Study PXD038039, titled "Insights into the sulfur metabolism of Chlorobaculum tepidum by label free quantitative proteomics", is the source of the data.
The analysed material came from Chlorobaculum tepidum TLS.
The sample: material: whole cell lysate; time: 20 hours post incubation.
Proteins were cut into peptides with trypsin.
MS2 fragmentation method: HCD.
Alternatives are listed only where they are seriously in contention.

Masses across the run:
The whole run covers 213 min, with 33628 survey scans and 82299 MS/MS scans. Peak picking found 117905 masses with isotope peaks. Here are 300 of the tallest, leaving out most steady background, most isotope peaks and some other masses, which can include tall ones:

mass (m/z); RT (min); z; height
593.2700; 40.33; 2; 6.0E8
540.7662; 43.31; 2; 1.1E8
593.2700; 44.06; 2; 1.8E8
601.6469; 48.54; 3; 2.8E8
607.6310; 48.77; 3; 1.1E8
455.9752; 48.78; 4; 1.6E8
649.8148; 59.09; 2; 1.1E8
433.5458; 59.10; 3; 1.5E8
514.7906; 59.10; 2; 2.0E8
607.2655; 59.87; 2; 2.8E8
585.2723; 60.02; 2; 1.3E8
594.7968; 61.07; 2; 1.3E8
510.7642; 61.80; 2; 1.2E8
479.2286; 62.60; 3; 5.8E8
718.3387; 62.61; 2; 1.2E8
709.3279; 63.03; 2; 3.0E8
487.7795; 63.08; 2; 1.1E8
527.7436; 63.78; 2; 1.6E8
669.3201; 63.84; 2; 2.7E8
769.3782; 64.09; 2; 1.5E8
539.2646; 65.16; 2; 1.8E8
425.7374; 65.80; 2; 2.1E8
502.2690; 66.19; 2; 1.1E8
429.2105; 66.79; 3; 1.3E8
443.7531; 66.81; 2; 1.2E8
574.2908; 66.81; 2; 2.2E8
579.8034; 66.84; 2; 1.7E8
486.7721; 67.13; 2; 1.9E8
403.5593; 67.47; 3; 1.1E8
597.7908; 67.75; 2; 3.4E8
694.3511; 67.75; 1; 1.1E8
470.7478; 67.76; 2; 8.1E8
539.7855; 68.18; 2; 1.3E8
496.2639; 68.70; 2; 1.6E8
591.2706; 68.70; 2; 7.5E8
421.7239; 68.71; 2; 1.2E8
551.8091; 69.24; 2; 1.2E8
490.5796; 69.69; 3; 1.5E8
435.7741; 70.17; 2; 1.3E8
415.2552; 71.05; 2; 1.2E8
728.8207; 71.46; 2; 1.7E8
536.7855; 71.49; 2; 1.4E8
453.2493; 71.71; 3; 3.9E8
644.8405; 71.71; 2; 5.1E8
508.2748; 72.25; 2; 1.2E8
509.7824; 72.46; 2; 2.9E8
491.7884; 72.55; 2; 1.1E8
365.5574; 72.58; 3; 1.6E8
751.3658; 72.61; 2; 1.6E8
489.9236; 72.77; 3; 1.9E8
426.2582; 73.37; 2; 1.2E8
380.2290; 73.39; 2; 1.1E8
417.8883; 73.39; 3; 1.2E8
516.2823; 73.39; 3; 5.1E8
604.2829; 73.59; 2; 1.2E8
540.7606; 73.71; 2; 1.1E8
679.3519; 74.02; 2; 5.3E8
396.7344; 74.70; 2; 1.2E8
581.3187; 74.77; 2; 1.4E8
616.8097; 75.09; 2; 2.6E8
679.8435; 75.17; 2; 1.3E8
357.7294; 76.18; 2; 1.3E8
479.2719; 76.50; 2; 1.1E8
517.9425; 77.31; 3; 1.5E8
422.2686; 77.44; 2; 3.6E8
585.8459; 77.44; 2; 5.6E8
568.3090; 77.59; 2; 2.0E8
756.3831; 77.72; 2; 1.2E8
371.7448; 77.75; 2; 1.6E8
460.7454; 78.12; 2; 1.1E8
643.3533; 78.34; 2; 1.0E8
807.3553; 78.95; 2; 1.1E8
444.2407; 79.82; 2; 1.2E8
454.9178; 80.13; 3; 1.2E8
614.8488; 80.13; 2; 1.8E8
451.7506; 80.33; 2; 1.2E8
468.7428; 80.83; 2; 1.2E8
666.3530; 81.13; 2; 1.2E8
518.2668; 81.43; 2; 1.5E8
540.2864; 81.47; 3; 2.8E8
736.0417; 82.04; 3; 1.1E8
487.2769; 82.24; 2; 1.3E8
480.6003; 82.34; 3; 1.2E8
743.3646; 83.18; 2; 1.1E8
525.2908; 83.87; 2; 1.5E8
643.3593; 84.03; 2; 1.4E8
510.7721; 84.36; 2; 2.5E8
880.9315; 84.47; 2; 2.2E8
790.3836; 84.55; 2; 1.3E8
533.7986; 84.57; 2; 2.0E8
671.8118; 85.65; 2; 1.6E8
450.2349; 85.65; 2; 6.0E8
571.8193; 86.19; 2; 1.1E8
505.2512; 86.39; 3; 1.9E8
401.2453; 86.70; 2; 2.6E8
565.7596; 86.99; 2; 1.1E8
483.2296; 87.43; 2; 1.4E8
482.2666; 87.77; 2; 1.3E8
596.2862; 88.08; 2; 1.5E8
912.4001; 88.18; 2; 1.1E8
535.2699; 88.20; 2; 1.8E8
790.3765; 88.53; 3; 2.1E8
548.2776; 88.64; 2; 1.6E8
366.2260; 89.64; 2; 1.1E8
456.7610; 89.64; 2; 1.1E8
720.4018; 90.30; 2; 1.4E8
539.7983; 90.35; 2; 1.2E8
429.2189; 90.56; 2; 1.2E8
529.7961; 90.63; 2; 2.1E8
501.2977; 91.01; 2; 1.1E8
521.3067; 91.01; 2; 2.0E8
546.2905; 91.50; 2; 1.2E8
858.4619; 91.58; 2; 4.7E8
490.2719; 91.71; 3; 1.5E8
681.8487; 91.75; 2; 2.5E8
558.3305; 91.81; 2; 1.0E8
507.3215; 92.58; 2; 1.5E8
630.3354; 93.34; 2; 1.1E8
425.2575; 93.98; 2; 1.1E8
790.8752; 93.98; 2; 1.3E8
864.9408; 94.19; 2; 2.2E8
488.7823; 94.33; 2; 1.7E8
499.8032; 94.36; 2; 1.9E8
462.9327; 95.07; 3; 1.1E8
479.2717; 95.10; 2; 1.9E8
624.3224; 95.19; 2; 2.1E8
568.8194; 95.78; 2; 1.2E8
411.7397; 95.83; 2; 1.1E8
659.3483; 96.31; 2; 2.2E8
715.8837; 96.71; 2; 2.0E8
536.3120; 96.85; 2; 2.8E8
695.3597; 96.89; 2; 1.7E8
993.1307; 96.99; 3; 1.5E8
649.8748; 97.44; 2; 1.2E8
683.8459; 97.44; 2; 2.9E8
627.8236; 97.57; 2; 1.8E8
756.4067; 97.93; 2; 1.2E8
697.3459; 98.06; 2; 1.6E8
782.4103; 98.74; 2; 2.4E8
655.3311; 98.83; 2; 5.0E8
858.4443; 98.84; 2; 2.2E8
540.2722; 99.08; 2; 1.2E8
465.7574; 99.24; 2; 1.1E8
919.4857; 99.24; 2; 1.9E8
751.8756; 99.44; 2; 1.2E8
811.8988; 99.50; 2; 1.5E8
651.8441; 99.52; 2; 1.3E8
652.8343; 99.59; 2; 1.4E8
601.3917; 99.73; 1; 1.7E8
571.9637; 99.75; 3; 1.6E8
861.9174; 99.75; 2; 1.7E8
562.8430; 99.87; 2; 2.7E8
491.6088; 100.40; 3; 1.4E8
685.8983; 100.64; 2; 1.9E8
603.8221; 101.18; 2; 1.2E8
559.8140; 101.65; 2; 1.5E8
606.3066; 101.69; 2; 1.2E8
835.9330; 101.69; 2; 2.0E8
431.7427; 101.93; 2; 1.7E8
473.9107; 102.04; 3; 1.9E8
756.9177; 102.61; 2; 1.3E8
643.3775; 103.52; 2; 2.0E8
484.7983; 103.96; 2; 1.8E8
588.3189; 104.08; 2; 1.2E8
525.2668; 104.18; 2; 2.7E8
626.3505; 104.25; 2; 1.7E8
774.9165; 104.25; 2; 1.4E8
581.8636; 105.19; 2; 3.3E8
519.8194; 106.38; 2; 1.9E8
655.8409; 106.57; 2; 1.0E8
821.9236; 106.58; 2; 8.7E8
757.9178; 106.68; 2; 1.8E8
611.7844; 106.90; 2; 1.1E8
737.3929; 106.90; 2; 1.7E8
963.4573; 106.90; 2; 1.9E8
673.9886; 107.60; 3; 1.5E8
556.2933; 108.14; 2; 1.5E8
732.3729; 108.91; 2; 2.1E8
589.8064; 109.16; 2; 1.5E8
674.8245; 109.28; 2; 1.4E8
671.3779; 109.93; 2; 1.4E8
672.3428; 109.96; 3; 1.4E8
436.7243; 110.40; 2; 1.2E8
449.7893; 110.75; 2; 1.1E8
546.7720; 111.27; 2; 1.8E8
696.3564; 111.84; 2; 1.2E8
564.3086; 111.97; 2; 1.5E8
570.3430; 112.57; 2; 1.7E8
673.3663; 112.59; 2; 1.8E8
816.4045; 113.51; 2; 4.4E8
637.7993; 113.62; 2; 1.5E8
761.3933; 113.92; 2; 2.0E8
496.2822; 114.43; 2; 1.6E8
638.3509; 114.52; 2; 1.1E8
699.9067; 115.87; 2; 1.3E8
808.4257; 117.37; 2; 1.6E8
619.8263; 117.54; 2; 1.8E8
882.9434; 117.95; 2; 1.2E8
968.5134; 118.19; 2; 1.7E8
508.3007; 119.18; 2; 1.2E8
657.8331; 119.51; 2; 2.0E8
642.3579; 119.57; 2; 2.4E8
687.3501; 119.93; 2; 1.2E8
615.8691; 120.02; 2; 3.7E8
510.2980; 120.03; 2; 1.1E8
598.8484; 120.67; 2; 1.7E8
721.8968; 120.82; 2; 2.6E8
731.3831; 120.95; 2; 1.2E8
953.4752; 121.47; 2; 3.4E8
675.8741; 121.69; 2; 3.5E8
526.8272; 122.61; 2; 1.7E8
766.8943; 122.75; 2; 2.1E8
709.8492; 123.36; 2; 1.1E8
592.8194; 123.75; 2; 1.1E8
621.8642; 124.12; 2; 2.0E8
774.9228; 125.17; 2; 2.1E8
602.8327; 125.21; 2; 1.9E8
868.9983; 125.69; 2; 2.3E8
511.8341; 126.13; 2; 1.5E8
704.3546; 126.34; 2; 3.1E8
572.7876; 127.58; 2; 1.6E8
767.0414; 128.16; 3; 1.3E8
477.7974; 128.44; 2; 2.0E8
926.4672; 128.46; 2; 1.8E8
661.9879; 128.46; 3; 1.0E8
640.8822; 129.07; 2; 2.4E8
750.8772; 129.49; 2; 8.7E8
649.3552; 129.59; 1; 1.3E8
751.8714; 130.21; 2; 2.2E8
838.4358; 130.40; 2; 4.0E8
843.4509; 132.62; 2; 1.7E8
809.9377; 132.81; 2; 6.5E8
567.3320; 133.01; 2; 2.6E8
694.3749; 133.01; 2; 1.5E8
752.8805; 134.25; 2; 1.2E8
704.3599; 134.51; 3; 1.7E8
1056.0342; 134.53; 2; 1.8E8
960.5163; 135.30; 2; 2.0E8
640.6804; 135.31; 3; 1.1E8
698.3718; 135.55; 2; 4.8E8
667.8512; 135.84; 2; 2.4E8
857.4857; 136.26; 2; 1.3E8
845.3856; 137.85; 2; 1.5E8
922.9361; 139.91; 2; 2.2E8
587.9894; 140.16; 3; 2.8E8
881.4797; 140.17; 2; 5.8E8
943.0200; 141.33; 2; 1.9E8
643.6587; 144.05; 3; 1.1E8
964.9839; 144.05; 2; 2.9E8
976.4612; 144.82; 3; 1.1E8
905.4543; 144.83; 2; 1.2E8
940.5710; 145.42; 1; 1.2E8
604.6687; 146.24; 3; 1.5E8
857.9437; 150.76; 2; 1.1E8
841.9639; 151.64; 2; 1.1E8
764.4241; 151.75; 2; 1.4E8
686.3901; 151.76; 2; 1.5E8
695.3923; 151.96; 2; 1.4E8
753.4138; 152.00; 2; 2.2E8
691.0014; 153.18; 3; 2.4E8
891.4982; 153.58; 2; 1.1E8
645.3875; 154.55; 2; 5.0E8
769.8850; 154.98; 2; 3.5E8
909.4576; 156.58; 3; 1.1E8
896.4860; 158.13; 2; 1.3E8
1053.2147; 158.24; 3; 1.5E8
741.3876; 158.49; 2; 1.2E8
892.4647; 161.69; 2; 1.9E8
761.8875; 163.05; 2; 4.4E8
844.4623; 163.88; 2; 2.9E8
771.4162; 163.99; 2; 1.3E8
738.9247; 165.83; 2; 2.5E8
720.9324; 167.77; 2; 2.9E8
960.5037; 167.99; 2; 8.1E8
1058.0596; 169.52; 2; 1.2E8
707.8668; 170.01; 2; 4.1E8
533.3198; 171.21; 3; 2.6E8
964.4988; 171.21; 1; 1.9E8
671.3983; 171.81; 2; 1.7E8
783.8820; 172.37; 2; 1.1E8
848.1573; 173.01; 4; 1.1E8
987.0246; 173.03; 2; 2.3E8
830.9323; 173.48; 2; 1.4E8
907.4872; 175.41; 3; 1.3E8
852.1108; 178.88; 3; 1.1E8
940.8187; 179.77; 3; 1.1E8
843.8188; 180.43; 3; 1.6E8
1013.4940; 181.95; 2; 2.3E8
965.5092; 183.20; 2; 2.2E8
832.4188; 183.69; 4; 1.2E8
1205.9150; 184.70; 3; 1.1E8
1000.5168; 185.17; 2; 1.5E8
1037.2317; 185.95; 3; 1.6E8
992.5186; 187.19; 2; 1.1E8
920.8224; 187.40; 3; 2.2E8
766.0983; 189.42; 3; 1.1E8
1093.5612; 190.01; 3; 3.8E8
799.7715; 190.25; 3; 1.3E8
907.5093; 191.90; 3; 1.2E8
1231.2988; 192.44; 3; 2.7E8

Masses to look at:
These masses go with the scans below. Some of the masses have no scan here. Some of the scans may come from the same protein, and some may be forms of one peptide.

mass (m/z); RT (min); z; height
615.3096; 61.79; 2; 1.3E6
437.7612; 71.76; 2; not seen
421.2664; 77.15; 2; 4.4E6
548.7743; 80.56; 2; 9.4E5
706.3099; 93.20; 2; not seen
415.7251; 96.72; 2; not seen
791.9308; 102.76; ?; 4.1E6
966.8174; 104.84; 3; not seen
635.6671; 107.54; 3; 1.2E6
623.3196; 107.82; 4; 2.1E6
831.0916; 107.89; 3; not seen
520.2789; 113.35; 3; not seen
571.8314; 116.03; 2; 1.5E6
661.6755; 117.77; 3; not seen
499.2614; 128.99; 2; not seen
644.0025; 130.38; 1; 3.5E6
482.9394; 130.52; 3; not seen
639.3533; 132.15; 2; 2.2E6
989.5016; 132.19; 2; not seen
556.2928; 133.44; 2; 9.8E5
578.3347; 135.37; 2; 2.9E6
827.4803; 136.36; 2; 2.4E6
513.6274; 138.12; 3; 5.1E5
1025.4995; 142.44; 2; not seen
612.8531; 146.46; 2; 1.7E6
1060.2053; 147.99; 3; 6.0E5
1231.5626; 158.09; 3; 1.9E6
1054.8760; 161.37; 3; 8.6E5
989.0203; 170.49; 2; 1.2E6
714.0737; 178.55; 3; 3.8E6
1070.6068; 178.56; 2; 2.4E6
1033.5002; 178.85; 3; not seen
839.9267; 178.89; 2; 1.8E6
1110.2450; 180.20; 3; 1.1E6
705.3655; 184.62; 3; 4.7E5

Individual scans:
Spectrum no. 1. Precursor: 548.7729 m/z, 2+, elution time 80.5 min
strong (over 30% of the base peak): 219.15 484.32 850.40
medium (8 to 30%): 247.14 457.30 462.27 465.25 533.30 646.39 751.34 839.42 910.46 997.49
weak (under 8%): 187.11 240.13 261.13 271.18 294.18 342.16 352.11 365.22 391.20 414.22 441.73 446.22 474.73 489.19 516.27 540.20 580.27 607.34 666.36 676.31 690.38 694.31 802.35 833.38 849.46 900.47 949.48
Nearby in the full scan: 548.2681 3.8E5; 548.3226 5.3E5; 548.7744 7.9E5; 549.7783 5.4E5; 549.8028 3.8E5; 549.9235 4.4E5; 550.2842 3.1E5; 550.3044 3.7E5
Top hit: FVVGNDGNFK (prob. 0.99)
Protein: FtsQ protein, putative (CT0032, Q8KGD6)
Marked peaks:
mz,ion
219.15,a2+
247.14,b2+
294.18,y2+
391.20,y3-NH3+
465.25,y4+
580.27,y5+
676.31,y6-H2O+
694.31,y6+
751.34,y7+
833.38,y8-NH3+
850.40,y8+
949.48,y9+
Probably co-isolated: FGHM[Oxidation]IEAFK (2+), giving b3+ 342.16, y3+ 365.22, b4+ 489.19, y5+ 607.34, b7+ 802.35

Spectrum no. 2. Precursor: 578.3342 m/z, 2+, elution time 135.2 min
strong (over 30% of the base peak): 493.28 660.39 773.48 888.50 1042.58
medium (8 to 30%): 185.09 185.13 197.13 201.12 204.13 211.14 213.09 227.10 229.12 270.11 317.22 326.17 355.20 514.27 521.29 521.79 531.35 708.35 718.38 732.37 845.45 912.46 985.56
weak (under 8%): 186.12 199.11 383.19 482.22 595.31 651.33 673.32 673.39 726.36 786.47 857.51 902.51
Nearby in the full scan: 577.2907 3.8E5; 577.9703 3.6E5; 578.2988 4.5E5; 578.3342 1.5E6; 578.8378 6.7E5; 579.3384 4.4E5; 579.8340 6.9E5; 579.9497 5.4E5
Top hit: IGPDIETILGK (prob. 0.99)
Protein: CRISPR-associated endonuclease Cas1 2 (cas1-2, Q8KB21)
Marked peaks:
mz,ion
185.09,int PD-CO
186.12,y2-H2O+
201.12,int DI-CO
204.13,y2+
213.09,int PD
229.12,int DI
270.11,int GPD
317.22,y3+
326.17,int PDI
355.20,a4+
383.19,b4+
493.28,y9++
521.79,y10++
531.35,y5+
660.39,y6+
708.35,b7-H2O+
726.36,b7+
773.48,y7+
888.50,y8+
985.56,y9+
1042.58,y10+

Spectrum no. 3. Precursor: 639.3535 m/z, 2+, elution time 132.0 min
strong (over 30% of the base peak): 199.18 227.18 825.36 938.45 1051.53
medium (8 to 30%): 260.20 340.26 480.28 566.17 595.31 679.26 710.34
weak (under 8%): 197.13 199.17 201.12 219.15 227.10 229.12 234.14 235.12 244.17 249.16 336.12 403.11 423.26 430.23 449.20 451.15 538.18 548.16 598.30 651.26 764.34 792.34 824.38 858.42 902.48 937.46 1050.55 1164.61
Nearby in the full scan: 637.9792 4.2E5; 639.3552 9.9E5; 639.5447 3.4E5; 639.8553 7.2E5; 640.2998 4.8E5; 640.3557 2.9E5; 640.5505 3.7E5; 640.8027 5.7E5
Top hit: LLVEVEEFATK (prob. 0.30)
Protein: RecBCD enzyme subunit RecC (recC, Q8KDI2), if the peptide is right
Marked peaks:
mz,ion
199.18,a2+
201.12,int VE-CO
227.18,b2+
229.12,int VE
449.20,int EFAT
595.31,y5+
1051.53,y9+
1164.61,y10+

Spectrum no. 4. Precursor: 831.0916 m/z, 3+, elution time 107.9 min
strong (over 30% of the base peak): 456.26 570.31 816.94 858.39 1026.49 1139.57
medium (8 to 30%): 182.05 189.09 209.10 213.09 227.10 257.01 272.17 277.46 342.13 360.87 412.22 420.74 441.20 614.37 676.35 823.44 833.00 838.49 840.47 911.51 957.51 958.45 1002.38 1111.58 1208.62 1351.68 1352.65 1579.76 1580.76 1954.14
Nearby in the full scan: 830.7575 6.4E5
Top hit: SEELRQDPALPDLDAPESVRPR picked at isotope +1 (prob. 0.90)
Protein: FtsQ protein, putative (CT0032, Q8KGD6)
Marked peaks:
mz,ion
189.09,a2+
213.09,int DP
227.10,int PE
272.17,y2+
412.22,y7-NH3++
420.74,y7++
441.20,b4-H2O+
456.26,y8++
570.31,y10++
614.37,y5+
676.35,y12++
816.94,y15++
823.44,y7-NH3+
840.47,y7+
858.39,b7+
911.51,y8+
1026.49,b9+
1111.58,a10+
1139.57,b10+
1579.76,b14+
1580.76,b14+ 13C

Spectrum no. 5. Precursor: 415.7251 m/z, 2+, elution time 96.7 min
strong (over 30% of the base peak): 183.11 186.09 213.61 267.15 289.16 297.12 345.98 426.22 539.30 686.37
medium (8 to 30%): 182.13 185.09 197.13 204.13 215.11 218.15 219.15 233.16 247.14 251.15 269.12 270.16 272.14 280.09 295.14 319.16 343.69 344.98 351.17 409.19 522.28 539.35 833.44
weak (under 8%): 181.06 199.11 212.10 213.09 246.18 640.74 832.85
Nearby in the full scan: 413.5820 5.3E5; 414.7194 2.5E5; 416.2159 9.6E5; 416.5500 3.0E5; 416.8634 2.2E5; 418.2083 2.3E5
Top hit: not identified

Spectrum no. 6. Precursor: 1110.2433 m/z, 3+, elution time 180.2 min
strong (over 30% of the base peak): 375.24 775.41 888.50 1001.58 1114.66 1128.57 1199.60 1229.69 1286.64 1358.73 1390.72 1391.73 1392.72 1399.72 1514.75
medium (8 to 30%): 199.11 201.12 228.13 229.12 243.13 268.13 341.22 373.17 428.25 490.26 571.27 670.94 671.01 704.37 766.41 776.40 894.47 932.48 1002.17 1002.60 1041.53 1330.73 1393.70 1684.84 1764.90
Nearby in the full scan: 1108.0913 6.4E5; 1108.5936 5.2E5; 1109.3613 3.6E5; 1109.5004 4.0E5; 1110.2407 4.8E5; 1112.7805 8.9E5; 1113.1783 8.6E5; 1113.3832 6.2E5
Top hit: ALVHGPEALLLDEPTSGLDISASFQYLDTVR picked at isotope +1 (prob. 0.99)
Protein: ABC transporter, ATP-binding protein (CT0753, Q8KED6)
Marked peaks:
mz,ion
199.11,int PT
201.12,int IS
229.12,int LD
373.17,int SGLD
375.24,y3+
490.26,y4+
571.27,int PTSGLD
704.37,b7+
766.41,y6+
775.41,b8+
888.50,b9+
894.47,y7+
1001.58,b10+
1041.53,y8+
1114.66,b11+
1128.57,y9+
1199.60,y10+
1229.69,b12+
1286.64,y11+
1330.73,a13+
1358.73,b13+
1399.72,y12+
1514.75,y13+
1684.84,y15+

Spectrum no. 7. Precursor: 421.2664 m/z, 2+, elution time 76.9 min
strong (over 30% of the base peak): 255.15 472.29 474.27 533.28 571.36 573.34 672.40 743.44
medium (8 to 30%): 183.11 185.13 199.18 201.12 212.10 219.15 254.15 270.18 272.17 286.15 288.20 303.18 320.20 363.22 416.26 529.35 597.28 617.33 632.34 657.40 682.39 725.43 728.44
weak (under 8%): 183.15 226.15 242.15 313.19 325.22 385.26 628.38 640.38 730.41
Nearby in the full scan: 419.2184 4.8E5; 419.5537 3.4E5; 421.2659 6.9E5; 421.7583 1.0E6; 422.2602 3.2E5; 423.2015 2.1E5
Top hit: LAQLLQR (prob. 0.99)
Protein: Dihydrolipoamide acetyltransferase, putative (CT0524, Q8KF08)
Marked peaks:
mz,ion
185.13,b2+
286.15,y2-NH3+
303.18,y2+
313.19,b3+
416.26,y3+
529.35,y4+
640.38,y5-NH3+
657.40,y5+
728.44,y6+
Probably co-isolated: GIVVAVER (2+), giving b3+ 270.18, y4+ 474.27, y5+ 573.34, y6+ 672.40

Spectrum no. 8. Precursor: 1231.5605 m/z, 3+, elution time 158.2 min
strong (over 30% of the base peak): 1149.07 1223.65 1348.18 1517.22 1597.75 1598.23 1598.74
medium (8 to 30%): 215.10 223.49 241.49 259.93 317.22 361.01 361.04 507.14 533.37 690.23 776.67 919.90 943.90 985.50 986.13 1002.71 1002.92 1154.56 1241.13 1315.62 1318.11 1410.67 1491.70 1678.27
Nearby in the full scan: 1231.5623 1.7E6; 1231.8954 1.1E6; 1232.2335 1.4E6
Top hit: none found

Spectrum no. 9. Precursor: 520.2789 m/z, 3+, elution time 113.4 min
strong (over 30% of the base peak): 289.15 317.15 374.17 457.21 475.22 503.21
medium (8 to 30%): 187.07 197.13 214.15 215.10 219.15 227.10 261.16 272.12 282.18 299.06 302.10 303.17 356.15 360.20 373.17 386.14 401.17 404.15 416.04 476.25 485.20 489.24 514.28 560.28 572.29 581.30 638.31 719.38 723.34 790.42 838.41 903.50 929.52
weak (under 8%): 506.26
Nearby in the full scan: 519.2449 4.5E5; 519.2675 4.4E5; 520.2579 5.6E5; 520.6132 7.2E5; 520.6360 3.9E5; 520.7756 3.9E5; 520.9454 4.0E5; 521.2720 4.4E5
Top hit: QLGVEELADRPFGK (prob. 0.90)
Protein: ABC transporter, ATP-binding protein (CT0753, Q8KED6)
Marked peaks:
mz,ion
214.15,a2+
514.28,parent-H2O+++
572.29,y10-H2O++
581.30,y10++
638.31,b6-H2O+
719.38,y6+
790.42,y7+
903.50,y8+

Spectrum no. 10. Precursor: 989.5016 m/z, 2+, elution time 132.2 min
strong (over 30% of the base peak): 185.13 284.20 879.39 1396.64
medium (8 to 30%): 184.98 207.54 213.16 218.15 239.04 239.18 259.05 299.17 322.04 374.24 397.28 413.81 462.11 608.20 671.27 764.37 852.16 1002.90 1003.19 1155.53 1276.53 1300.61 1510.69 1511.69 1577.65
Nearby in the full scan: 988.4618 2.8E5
Top hit: ALVLANPSGLYGDSMDGVAK (prob. 0.90)
Protein: Dihydrolipoamide acetyltransferase, putative (CT0524, Q8KF08)
Marked peaks:
mz,ion
185.13,b2+
213.16,int LV
218.15,y2+
284.20,b3+
299.17,int LAN
374.24,y4+
397.28,b4+
879.39,y9+
1155.53,y11+
1396.64,y14+
1510.69,y15+
1511.69,y15+ 13C

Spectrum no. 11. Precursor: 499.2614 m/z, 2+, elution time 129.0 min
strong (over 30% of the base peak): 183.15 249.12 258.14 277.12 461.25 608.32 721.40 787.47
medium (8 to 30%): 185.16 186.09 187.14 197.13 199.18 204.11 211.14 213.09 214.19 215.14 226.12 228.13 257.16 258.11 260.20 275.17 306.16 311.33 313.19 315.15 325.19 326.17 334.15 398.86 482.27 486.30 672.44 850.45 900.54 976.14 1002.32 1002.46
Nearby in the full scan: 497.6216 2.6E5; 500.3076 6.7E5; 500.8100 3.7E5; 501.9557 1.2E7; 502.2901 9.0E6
Top hit: FEIFWQK (prob. 0.99)
Protein: FtsQ protein, putative (CT0032, Q8KGD6)
Marked peaks:
mz,ion
249.12,a2+
257.16,y2-H2O+
258.14,y2-NH3+
275.17,y2+
277.12,b2+
461.25,y3+
608.32,y4+
721.40,y5+
850.45,y6+

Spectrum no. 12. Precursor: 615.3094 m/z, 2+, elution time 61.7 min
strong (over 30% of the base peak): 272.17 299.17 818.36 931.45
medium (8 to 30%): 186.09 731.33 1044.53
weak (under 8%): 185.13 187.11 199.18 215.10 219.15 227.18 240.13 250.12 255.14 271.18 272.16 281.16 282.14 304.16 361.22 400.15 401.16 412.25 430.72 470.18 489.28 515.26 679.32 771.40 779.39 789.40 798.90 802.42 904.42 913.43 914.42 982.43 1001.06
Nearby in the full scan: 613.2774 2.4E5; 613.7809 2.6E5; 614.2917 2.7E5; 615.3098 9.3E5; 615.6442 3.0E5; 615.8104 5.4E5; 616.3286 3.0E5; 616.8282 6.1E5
Top hit: NALLSSEQDPR (prob. 0.99)
Protein: DNA replication and repair protein RecF (recF, Q8KA81)
Marked peaks:
mz,ion
185.13,int AL
186.09,b2+
199.18,int LL-CO
227.18,int LL
255.14,y2-NH3+
271.18,a3+
272.17,y2+
281.16,b3-H2O+
282.14,b3-NH3+
299.17,b3+
412.25,b4+
515.26,y4+
731.33,y6+
818.36,y7+
913.43,y8-H2O+
914.42,y8-NH3+
931.45,y8+
1044.53,y9+

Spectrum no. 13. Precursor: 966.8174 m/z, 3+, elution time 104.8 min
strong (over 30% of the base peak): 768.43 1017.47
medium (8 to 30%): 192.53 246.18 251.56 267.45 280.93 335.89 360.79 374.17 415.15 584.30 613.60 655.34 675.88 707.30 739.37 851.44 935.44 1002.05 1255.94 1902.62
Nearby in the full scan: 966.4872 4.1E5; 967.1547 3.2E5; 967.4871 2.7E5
Top hit: unidentified

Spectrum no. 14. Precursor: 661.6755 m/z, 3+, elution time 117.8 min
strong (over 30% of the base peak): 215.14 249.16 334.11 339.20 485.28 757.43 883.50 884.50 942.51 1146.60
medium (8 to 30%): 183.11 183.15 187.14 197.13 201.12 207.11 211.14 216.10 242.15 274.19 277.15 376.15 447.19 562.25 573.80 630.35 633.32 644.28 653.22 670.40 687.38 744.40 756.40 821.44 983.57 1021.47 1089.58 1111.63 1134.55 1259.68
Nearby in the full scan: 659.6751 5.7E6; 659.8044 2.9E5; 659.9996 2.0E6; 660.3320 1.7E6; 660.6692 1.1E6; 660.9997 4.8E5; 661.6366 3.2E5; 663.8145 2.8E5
Top hit: IYAM[Oxidation]DLIGFGQSGKPNVR picked at isotope +1 (prob. 0.99)
Protein: Dihydrolipoamide acetyltransferase, putative (CT0524, Q8KF08)
Marked peaks:
mz,ion
249.16,a2+
274.19,y2+
277.15,b2+
334.11,int AM[Oxidation]D
376.15,int M[Oxidation]DL
447.19,int AM[Oxidation]DL
485.28,y4+
573.80,y11++
630.35,y12++
670.40,y6+
744.40,y14++
757.43,y7+
942.51,y9+
1089.58,y10+
1146.60,y11+
1259.68,y12+

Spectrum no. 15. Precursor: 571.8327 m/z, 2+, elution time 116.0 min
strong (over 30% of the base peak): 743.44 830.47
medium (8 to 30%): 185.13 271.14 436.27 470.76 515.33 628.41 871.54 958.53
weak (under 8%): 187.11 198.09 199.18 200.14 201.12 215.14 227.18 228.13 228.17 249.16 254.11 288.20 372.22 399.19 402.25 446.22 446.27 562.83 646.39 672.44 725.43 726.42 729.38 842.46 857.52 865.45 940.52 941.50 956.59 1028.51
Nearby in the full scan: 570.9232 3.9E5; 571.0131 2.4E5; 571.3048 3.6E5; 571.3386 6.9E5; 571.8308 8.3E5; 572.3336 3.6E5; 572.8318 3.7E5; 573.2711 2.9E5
Top hit: ALQSDILNLR (prob. 0.99)
Protein: RecBCD enzyme subunit RecC (recC, Q8KDI2)
Marked peaks:
mz,ion
185.13,b2+
199.18,int IL-CO
200.14,int LN-CO
227.18,int IL
228.13,int LN
288.20,y2+
372.22,y6++
402.25,y3+
470.76,y8-H2O++
515.33,y4+
562.83,parent-H2O++
628.41,y5+
725.43,y6-H2O+
726.42,y6-NH3+
743.44,y6+
830.47,y7+
940.52,y8-H2O+
941.50,y8-NH3+
958.53,y8+

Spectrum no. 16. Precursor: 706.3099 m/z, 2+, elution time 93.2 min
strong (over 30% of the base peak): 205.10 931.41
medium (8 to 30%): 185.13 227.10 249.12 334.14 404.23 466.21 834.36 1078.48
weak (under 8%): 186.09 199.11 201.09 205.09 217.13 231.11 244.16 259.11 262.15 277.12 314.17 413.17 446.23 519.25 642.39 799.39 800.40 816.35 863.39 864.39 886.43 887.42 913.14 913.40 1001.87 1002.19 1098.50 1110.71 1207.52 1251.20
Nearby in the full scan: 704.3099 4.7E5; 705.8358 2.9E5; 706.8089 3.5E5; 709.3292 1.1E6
Top hit: GFEFPEGEDAASR (prob. 0.99)
Protein: RecBCD enzyme subunit RecC (recC, Q8KDI2)
Marked peaks:
mz,ion
199.11,int PE-CO
205.10,b2+
227.10,int PE
249.12,int FE-CO
259.11,int FE-H2O
262.15,y2+
277.12,int FE
334.14,b3+
404.23,y4+
413.17,int PEGE
466.21,y9++
519.25,y5+
816.35,y8-H2O+
834.36,y8+
913.40,y9-H2O+
931.41,y9+
1078.48,y10+
1207.52,y11+

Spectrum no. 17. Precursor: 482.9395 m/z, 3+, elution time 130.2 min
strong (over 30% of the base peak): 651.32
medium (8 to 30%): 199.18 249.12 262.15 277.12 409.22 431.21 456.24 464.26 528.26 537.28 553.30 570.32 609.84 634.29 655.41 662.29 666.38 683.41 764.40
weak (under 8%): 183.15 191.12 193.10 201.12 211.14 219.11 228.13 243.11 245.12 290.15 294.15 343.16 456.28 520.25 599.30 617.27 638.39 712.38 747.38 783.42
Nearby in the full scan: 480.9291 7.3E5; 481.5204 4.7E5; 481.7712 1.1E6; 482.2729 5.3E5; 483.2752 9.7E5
Top hit: KVDLNLINQFSR (prob. 0.99)
Protein: Dihydrolipoamide acetyltransferase, putative (CT0524, Q8KF08)
Marked peaks:
mz,ion
211.14,b2-NH3+
228.13,int LN
243.11,int NQ
245.12,y2-NH3+
262.15,y2+
343.16,int DLN
409.22,y3+
456.24,int DLNL
456.28,b4+
520.25,y4-NH3+
537.28,y4+
553.30,b5-NH3+
570.32,b5+
634.29,y5-NH3+
651.32,y5+
655.41,a6+
666.38,b6-NH3+
683.41,b6+
747.38,y6-NH3+
764.40,y6+

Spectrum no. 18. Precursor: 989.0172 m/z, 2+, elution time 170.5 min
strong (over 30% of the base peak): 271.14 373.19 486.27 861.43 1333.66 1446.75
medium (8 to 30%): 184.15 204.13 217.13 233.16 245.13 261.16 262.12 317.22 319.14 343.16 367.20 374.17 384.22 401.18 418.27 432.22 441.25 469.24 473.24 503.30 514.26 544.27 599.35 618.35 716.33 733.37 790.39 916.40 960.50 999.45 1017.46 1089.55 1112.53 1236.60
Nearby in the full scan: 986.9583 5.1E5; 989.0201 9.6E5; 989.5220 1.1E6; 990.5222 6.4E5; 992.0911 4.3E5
Top hit: LFNGVLPFEVAGDAETLGK (prob. 0.99)
Protein: RecBCD enzyme subunit RecC (recC, Q8KDI2)
Marked peaks:
mz,ion
204.13,y2+
217.13,int PF-CO
233.16,a2+
245.13,int PF
261.16,b2+
262.12,int FN
271.14,int NGV
317.22,y3+
319.14,int FNG
343.16,int VAGD
374.17,int PFE
384.22,int NGVL
418.27,y4+
432.22,b4+
473.24,int PFEV
514.26,b5-NH3+
544.27,int PFEVA
618.35,y6+
733.37,y7+
790.39,y8+
861.43,y9+
960.50,y10+
1089.55,y11+
1236.60,y12+
1333.66,y13+
1446.75,y14+

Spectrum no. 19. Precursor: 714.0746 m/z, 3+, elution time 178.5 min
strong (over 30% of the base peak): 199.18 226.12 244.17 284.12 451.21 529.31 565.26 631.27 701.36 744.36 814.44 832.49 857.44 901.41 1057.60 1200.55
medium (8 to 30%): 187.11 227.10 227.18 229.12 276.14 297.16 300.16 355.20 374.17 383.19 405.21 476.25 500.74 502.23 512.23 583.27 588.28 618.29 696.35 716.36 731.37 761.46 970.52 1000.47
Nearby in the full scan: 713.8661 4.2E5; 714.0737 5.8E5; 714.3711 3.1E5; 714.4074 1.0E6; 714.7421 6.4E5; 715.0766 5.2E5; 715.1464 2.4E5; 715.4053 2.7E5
Top hit: IIPEFQELLPQAGAYIIPK (prob. 0.90)
Protein: Dihydrolipoamide acetyltransferase, putative (CT0524, Q8KF08)
Marked peaks:
mz,ion
199.18,a2+
227.18,b2+
244.17,y2+
297.16,int PQA
374.17,int PEF
405.21,int GAYI
502.23,int PEFQ
529.31,y10++
588.28,int PQAGAY
631.27,int PEFQE
744.36,int PEFQEL
761.46,y7+
832.49,y8+
857.44,b7+
970.52,b8+
1057.60,y10+

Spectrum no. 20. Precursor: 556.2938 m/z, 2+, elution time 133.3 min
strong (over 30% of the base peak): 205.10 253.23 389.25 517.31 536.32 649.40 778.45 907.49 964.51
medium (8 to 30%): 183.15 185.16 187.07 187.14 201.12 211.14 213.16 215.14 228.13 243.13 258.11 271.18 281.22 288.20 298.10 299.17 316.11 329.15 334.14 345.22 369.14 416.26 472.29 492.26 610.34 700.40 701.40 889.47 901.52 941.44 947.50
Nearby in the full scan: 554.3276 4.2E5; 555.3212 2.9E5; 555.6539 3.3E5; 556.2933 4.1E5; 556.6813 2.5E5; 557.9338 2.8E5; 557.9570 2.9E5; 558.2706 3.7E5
Top hit: FGEELFTIR (prob. 0.99)
Protein: DNA replication and repair protein RecF (recF, Q8KA81)
Marked peaks:
mz,ion
187.07,int GE
187.14,int TI-CO
205.10,b2+
215.14,int TI
243.13,int EL
271.18,y2-NH3+
288.20,y2+
298.10,int GEE-H2O
316.11,int GEE
334.14,b3+
389.25,y3+
536.32,y4+
649.40,y5+
778.45,y6+
889.47,y7-H2O+
907.49,y7+
964.51,y8+

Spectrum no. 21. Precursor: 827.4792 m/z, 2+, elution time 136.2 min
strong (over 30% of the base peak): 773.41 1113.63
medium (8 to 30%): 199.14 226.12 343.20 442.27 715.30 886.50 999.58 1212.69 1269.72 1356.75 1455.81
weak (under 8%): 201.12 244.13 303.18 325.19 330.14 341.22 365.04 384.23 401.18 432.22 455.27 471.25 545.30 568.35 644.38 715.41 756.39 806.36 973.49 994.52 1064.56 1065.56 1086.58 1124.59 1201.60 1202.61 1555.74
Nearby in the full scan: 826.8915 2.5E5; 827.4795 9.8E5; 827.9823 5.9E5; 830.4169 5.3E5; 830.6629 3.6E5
Top hit: VVVSGVNLIPTASIER (prob. 0.99)
Protein: FtsQ protein, putative (CT0032, Q8KGD6)
Marked peaks:
mz,ion
199.14,b2+
201.12,int SI
226.12,int VSG-H2O
244.13,int VSG
341.22,int NLI
343.20,int VVSG
384.23,int GVNL
442.27,b5+
756.39,y7-NH3+
773.41,y7+
886.50,y8+
999.58,y9+
1113.63,y10+
1212.69,y11+
1269.72,y12+
1356.75,y13+
1455.81,y14+

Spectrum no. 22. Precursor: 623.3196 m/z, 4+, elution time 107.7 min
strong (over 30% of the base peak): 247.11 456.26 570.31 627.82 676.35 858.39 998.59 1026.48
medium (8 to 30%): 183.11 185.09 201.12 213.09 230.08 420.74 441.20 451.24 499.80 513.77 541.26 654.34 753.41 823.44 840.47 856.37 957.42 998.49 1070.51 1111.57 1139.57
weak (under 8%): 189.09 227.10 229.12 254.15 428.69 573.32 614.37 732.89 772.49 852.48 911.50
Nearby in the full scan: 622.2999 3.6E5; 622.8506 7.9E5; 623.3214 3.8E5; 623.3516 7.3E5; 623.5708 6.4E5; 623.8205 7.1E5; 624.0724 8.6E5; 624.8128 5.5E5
Top hit: SEELRQDPALPDLDAPESVRPR (prob. 0.90)
Protein: FtsQ protein, putative (CT0032, Q8KGD6)
Marked peaks:
mz,ion
185.09,int DP-CO
189.09,a2+
201.12,int DL-CO
213.09,int DP
227.10,int PE
229.12,int DL
420.74,y7++
441.20,b4-H2O+
451.24,y12+++
456.26,y8++
513.77,y9++
570.31,y10++
614.37,y5+
627.82,y11++
676.35,y12++
732.89,y13++
823.44,y7-NH3+
840.47,y7+
858.39,b7+
911.50,y8+
998.49,a9+
1026.48,b9+
1111.57,a10+
1139.57,b10+

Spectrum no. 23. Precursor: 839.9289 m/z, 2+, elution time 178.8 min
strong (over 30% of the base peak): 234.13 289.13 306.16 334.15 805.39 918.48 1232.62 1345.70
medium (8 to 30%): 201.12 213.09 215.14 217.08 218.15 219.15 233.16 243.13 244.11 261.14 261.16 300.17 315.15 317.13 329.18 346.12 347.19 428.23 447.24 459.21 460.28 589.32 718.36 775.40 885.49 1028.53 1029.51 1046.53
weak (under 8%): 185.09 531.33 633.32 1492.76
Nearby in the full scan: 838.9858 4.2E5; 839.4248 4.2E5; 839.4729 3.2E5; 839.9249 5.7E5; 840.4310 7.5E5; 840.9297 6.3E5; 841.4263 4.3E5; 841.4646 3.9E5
Top hit: WFIWQLSEELEAK (prob. 0.99)
Protein: Dihydrolipoamide acetyltransferase, putative (CT0524, Q8KF08)
Marked peaks:
mz,ion
201.12,y2-NH3+
215.14,int EL-CO
217.08,int SE
218.15,y2+
233.16,int FI-CO
243.13,int EL
261.16,int FI
300.17,int IW
306.16,a2+
315.15,int WQ
329.18,y3-H2O+
334.15,b2+
346.12,int SEE
347.19,y3+
428.23,int IWQ
447.24,b3+
459.21,int LSEE
460.28,y4+
589.32,y5+
633.32,b4+
718.36,y6+
805.39,y7+
918.48,y8+
1028.53,y9-H2O+
1029.51,y9-NH3+
1046.53,y9+
1232.62,y10+
1345.70,y11+
1492.76,y12+

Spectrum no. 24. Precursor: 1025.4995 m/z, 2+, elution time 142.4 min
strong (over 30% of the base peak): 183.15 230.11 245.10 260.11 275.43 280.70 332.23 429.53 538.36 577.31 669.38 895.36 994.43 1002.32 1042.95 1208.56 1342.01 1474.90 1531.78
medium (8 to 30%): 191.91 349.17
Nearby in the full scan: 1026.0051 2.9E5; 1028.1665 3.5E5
Top hit: SAMQTPLITLVNDSTEKDS (prob. 0.90)
Protein: UPF0761 membrane protein CT1325 (CT1325, Q8KCT5)
Marked peaks:
mz,ion
349.17,y3+
538.36,int PLITL
895.36,y8+
994.43,y9+
1208.56,y11+
1531.78,y14+

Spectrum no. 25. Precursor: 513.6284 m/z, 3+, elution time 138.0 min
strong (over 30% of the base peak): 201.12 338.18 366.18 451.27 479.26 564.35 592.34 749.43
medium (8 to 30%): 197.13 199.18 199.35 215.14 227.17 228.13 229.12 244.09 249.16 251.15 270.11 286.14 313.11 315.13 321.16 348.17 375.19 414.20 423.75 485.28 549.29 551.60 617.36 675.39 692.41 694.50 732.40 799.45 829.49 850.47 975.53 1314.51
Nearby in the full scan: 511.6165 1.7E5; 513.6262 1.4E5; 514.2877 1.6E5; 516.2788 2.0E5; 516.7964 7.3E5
Top hit: LDHLLPTGQLLYR (prob. 0.99)
Protein: RecBCD enzyme subunit RecC (recC, Q8KDI2)
Marked peaks:
mz,ion
199.18,int LL-CO
201.12,a2+
227.17,int LL
229.12,b2+
251.15,int HL
321.16,y2-NH3+
338.18,y2+
348.17,b3-H2O+
366.18,b3+
451.27,y3+
479.26,b4+
564.35,y4+
592.34,b5+
675.39,y5-NH3+
692.41,y5+
732.40,y6-NH3+
749.43,y6+
850.47,y7+
975.53,b9+

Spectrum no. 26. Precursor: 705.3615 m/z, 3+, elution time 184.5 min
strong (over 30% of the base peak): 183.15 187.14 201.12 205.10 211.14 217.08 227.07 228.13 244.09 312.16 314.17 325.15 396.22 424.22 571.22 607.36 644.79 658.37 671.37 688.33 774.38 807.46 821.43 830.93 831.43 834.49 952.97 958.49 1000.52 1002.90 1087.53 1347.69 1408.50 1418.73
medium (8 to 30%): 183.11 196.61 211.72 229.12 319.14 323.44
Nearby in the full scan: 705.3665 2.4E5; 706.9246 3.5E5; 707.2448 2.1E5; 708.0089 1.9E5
Top hit: DQPLLEAFLEHYAIAMPR (prob. 0.99)
Protein: DNA alkylation repair enzyme (CT1302, Q8KCV8)
Marked peaks:
mz,ion
227.07,b2-NH3+
229.12,y4-NH3++
244.09,b2+
314.17,int LEA
658.37,y6+
671.37,int PLLEAF
774.38,y13++
821.43,y7+
830.93,y14++
831.43,y14++ 13C
958.49,y8+
1087.53,y9+
1347.69,y11+
1418.73,y12+

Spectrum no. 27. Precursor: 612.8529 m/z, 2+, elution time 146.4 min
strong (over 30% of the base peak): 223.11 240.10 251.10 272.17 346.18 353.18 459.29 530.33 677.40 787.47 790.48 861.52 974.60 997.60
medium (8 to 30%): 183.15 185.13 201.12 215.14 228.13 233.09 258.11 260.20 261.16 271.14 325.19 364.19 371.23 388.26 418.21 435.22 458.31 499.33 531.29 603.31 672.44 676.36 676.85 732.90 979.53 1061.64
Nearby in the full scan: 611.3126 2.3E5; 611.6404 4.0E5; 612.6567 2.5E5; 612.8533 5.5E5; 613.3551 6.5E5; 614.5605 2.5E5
Top hit: YSLALFAAQIK (prob. 0.99)
Protein: Dihydrolipoamide acetyltransferase, putative (CT0524, Q8KF08)
Marked peaks:
mz,ion
185.13,int LA
201.12,int SL
223.11,a2+
233.09,b2-H2O+
251.10,b2+
260.20,y2+
261.16,int LF
271.14,int AAQ
346.18,b3-H2O+
364.19,b3+
371.23,y3-NH3+
388.26,y3+
418.21,int FAAQ
435.22,b4+
459.29,y4+
530.33,y5+
677.40,y6+
790.48,y7+
861.52,y8+
974.60,y9+
1061.64,y10+

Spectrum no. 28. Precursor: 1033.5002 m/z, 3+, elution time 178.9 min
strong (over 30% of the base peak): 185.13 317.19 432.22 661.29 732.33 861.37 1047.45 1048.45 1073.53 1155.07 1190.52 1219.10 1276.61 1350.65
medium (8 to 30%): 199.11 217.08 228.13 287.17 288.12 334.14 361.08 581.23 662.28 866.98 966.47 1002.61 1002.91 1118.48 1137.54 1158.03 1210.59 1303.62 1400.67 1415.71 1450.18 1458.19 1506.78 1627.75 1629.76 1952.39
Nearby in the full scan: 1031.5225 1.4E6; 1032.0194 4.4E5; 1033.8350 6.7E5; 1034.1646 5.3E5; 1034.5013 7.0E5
Top hit: IADTFDQYTLFRPDLLAAWEAGGDDAAR (prob. 0.90)
Protein: RecBCD enzyme subunit RecC (recC, Q8KDI2)
Marked peaks:
mz,ion
185.13,b2+
217.08,int DT
288.12,int ADT
317.19,y3+
432.22,y4+
661.29,y7+
732.33,y8+
861.37,y9+
1047.45,y10+
1048.45,y10+ 13C
1118.48,y11+
1210.59,b21-H2O++
1276.61,b23++
1415.71,y14+
1627.75,y16+

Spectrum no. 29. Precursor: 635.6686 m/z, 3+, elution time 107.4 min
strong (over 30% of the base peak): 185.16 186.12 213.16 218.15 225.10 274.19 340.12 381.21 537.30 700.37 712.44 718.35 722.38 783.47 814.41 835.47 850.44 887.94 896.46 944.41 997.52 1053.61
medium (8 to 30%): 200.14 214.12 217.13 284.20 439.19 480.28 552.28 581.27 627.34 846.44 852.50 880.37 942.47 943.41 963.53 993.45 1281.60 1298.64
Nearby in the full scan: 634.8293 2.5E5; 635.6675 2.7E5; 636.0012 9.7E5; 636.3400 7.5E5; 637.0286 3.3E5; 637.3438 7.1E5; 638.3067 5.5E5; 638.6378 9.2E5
Top hit: LGIVSHDLQQNYGVYAK (prob. 0.99)
Protein: ABC transporter, ATP-binding protein (CT0753, Q8KED6)
Marked peaks:
mz,ion
185.16,int IV-CO
200.14,y2-H2O+
213.16,int IV
218.15,y2+
225.10,int SH
284.20,b3+
340.12,int SHD
381.21,y3+
439.19,int VSHD
480.28,y4+
537.30,y5+
700.37,y6+
718.35,y12++
722.38,b7+
814.41,y7+
835.47,b8+
887.94,y16-NH3++
896.46,y16++
942.47,y8+
963.53,b9+
1281.60,y11-NH3+
1298.64,y11+

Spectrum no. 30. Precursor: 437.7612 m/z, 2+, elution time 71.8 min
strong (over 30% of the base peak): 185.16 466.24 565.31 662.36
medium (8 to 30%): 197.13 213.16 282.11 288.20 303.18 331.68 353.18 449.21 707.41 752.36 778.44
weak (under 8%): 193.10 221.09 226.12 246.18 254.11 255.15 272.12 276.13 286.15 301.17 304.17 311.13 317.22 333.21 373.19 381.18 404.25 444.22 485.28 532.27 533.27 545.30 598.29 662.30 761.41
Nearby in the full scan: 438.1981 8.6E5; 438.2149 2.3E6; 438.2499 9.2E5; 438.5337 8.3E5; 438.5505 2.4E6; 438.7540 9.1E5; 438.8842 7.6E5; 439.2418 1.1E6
Top hit: LVPVYGAR (prob. 0.99)
Protein: FtsQ protein, putative (CT0032, Q8KGD6)
Marked peaks:
mz,ion
185.16,a2+
193.10,int YG-CO
197.13,int VP
213.16,b2+
221.09,int YG
286.15,y3-NH3+
303.18,y3+
331.68,y6++
449.21,y4-NH3+
466.24,y4+
565.31,y5+
662.36,y6+

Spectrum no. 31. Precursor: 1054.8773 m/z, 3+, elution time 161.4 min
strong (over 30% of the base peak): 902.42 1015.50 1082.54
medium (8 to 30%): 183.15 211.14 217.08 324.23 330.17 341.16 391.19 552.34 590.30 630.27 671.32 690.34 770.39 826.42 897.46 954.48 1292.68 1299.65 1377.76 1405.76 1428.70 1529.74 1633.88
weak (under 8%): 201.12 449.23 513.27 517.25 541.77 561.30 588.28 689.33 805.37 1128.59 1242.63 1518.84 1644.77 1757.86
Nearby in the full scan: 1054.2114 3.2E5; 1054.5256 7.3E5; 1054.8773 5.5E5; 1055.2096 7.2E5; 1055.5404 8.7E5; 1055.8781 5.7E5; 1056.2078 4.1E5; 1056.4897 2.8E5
Top hit: RPAALMADAGQPLIIDTEGNLLPDEAVSER (prob. 0.99)
Protein: FtsQ protein, putative (CT0032, Q8KGD6)
Marked peaks:
mz,ion
183.15,int PL-CO
211.14,int PL
217.08,int DT
324.23,int PLI
330.17,int IDT
391.19,y3+
449.23,b9++
541.77,b11++
552.34,int PLIID
561.30,y5+
590.30,b12++
690.34,y6+
805.37,y7+
826.42,b8+
897.46,b9+
902.42,y8+
954.48,b10+
1015.50,y9+
1082.54,b11+
1128.59,y10+
1242.63,y11+
1292.68,b13+
1299.65,y12+
1377.76,a14+
1405.76,b14+
1428.70,y13+
1518.84,b15+
1529.74,y14+
1633.88,b16+
1644.77,y15+
1757.86,y16+

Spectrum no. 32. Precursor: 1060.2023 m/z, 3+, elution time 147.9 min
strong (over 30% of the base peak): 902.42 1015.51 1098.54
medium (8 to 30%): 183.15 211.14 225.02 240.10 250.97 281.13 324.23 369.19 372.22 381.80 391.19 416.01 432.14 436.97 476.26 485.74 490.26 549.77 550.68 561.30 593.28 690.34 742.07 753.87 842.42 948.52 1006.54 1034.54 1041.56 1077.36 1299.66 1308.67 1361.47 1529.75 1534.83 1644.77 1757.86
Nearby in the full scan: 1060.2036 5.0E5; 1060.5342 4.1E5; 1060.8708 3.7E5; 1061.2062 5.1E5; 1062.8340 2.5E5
Compared with scan 31, this peptide measures about 15.97 Da heavier. The peaks in common include scan 31's y5+, y6+, y8+, y9+, y12+, y14+, y15+ and y16+. Shifted by that mass, divided by the ion's charge: scan 31's b11+ to 1098.54, b11++ to 549.77, b13+ to 1308.67.
Top hit: RPAALM[Oxidation]ADAGQPLIIDTEGNLLPDEAVSER (prob. 0.90)
Protein: FtsQ protein, putative (CT0032, Q8KGD6)
Marked peaks:
mz,ion
183.15,int PL-CO
211.14,int PL
324.23,int PLI
391.19,y3+
485.74,b10++
490.26,y4+
549.77,b11++
561.30,y5+
690.34,y6+
842.42,b8+
902.42,y8+
1015.51,y9+
1034.54,b11-CH4SO+
1098.54,b11+
1299.66,y12+
1308.67,b13+
1529.75,y14+
1644.77,y15+
1757.86,y16+

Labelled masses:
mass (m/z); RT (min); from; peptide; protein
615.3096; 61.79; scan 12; NALLSSEQDPR; recF
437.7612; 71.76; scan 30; LVPVYGAR; FtsQ protein, putative (Q8KGD6)
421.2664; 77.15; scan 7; LAQLLQR; Dihydrolipoamide acetyltransferase, putative (Q8KF08)
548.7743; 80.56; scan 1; FVVGNDGNFK; FtsQ protein, putative (Q8KGD6)
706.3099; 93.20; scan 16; GFEFPEGEDAASR; recC
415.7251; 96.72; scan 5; unknown; -
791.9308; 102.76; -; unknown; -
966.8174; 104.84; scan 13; unknown; -
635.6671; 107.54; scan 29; LGIVSHDLQQNYGVYAK; ABC transporter, ATP-binding protein (Q8KED6)
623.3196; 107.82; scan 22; SEELRQDPALPDLDAPESVRPR; FtsQ protein, putative (Q8KGD6)
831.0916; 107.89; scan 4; SEELRQDPALPDLDAPESVRPR picked at isotope +1; FtsQ protein, putative (Q8KGD6)
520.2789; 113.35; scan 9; QLGVEELADRPFGK; ABC transporter, ATP-binding protein (Q8KED6)
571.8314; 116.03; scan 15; ALQSDILNLR; recC
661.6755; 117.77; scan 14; IYAM[Oxidation]DLIGFGQSGKPNVR picked at isotope +1; Dihydrolipoamide acetyltransferase, putative (Q8KF08)
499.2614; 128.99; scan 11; FEIFWQK; FtsQ protein, putative (Q8KGD6)
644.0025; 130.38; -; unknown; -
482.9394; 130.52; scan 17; KVDLNLINQFSR; Dihydrolipoamide acetyltransferase, putative (Q8KF08)
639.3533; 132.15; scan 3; LLVEVEEFATK (only a guess); recC, if the peptide is right
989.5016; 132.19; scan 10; ALVLANPSGLYGDSMDGVAK; Dihydrolipoamide acetyltransferase, putative (Q8KF08)
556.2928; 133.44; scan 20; FGEELFTIR; recF
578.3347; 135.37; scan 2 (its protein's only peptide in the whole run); IGPDIETILGK; cas1-2 (rests on one peptide)
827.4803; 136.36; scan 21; VVVSGVNLIPTASIER; FtsQ protein, putative (Q8KGD6)
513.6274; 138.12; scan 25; LDHLLPTGQLLYR; recC
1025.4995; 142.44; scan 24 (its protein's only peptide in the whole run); SAMQTPLITLVNDSTEKDS; CT1325 (rests on one peptide)
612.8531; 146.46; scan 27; YSLALFAAQIK; Dihydrolipoamide acetyltransferase, putative (Q8KF08)
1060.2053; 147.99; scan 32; RPAALM[Oxidation]ADAGQPLIIDTEGNLLPDEAVSER; FtsQ protein, putative (Q8KGD6)
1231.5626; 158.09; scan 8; unknown; -
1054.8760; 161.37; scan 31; RPAALMADAGQPLIIDTEGNLLPDEAVSER; FtsQ protein, putative (Q8KGD6)
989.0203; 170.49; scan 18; LFNGVLPFEVAGDAETLGK; recC
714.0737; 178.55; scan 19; IIPEFQELLPQAGAYIIPK; Dihydrolipoamide acetyltransferase, putative (Q8KF08)
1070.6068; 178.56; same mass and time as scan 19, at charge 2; IIPEFQELLPQAGAYIIPK; Dihydrolipoamide acetyltransferase, putative (Q8KF08)
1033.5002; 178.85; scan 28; IADTFDQYTLFRPDLLAAWEAGGDDAAR; recC
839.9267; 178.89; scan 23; WFIWQLSEELEAK; Dihydrolipoamide acetyltransferase, putative (Q8KF08)
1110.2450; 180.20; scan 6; ALVHGPEALLLDEPTSGLDISASFQYLDTVR picked at isotope +1; ABC transporter, ATP-binding protein (Q8KED6)
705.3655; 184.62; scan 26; DQPLLEAFLEHYAIAMPR; DNA alkylation repair enzyme (Q8KCV8)

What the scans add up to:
- Scans 1, 4, 11, 21, 22, 30, 31 and 32: 6 peptides of FtsQ protein, putative (CT0032, Q8KGD6). These scans cover residues 10-31, 75-90, 139-168, 171-178, 238-247 and 253-259 of its 312 residues.
- Scans 6, 9 and 29: 3 peptides of ABC transporter, ATP-binding protein (CT0753, Q8KED6). These scans cover residues 97-113, 148-161 and 175-205 of its 277 residues.
- Scans 7, 10, 14, 17, 19, 23 and 27: 7 peptides of Dihydrolipoamide acetyltransferase, putative (CT0524, Q8KF08). These scans cover residues 9-21, 63-91, 127-146, 184-195, 246-264 and 281-287 of its 289 residues.
- Scans 12 and 20: 2 peptides of DNA replication and repair protein RecF (recF, Q8KA81). These scans cover residues 63-71 and 163-173 of its 368 residues.
- Scans 15, 16, 18, 25 and 28: 5 peptides of RecBCD enzyme subunit RecC (recC, Q8KDI2). These scans cover residues 132-159, 304-313, 501-519, 714-726 and 910-922 of its 1065 residues. Scan 3 may belong here too.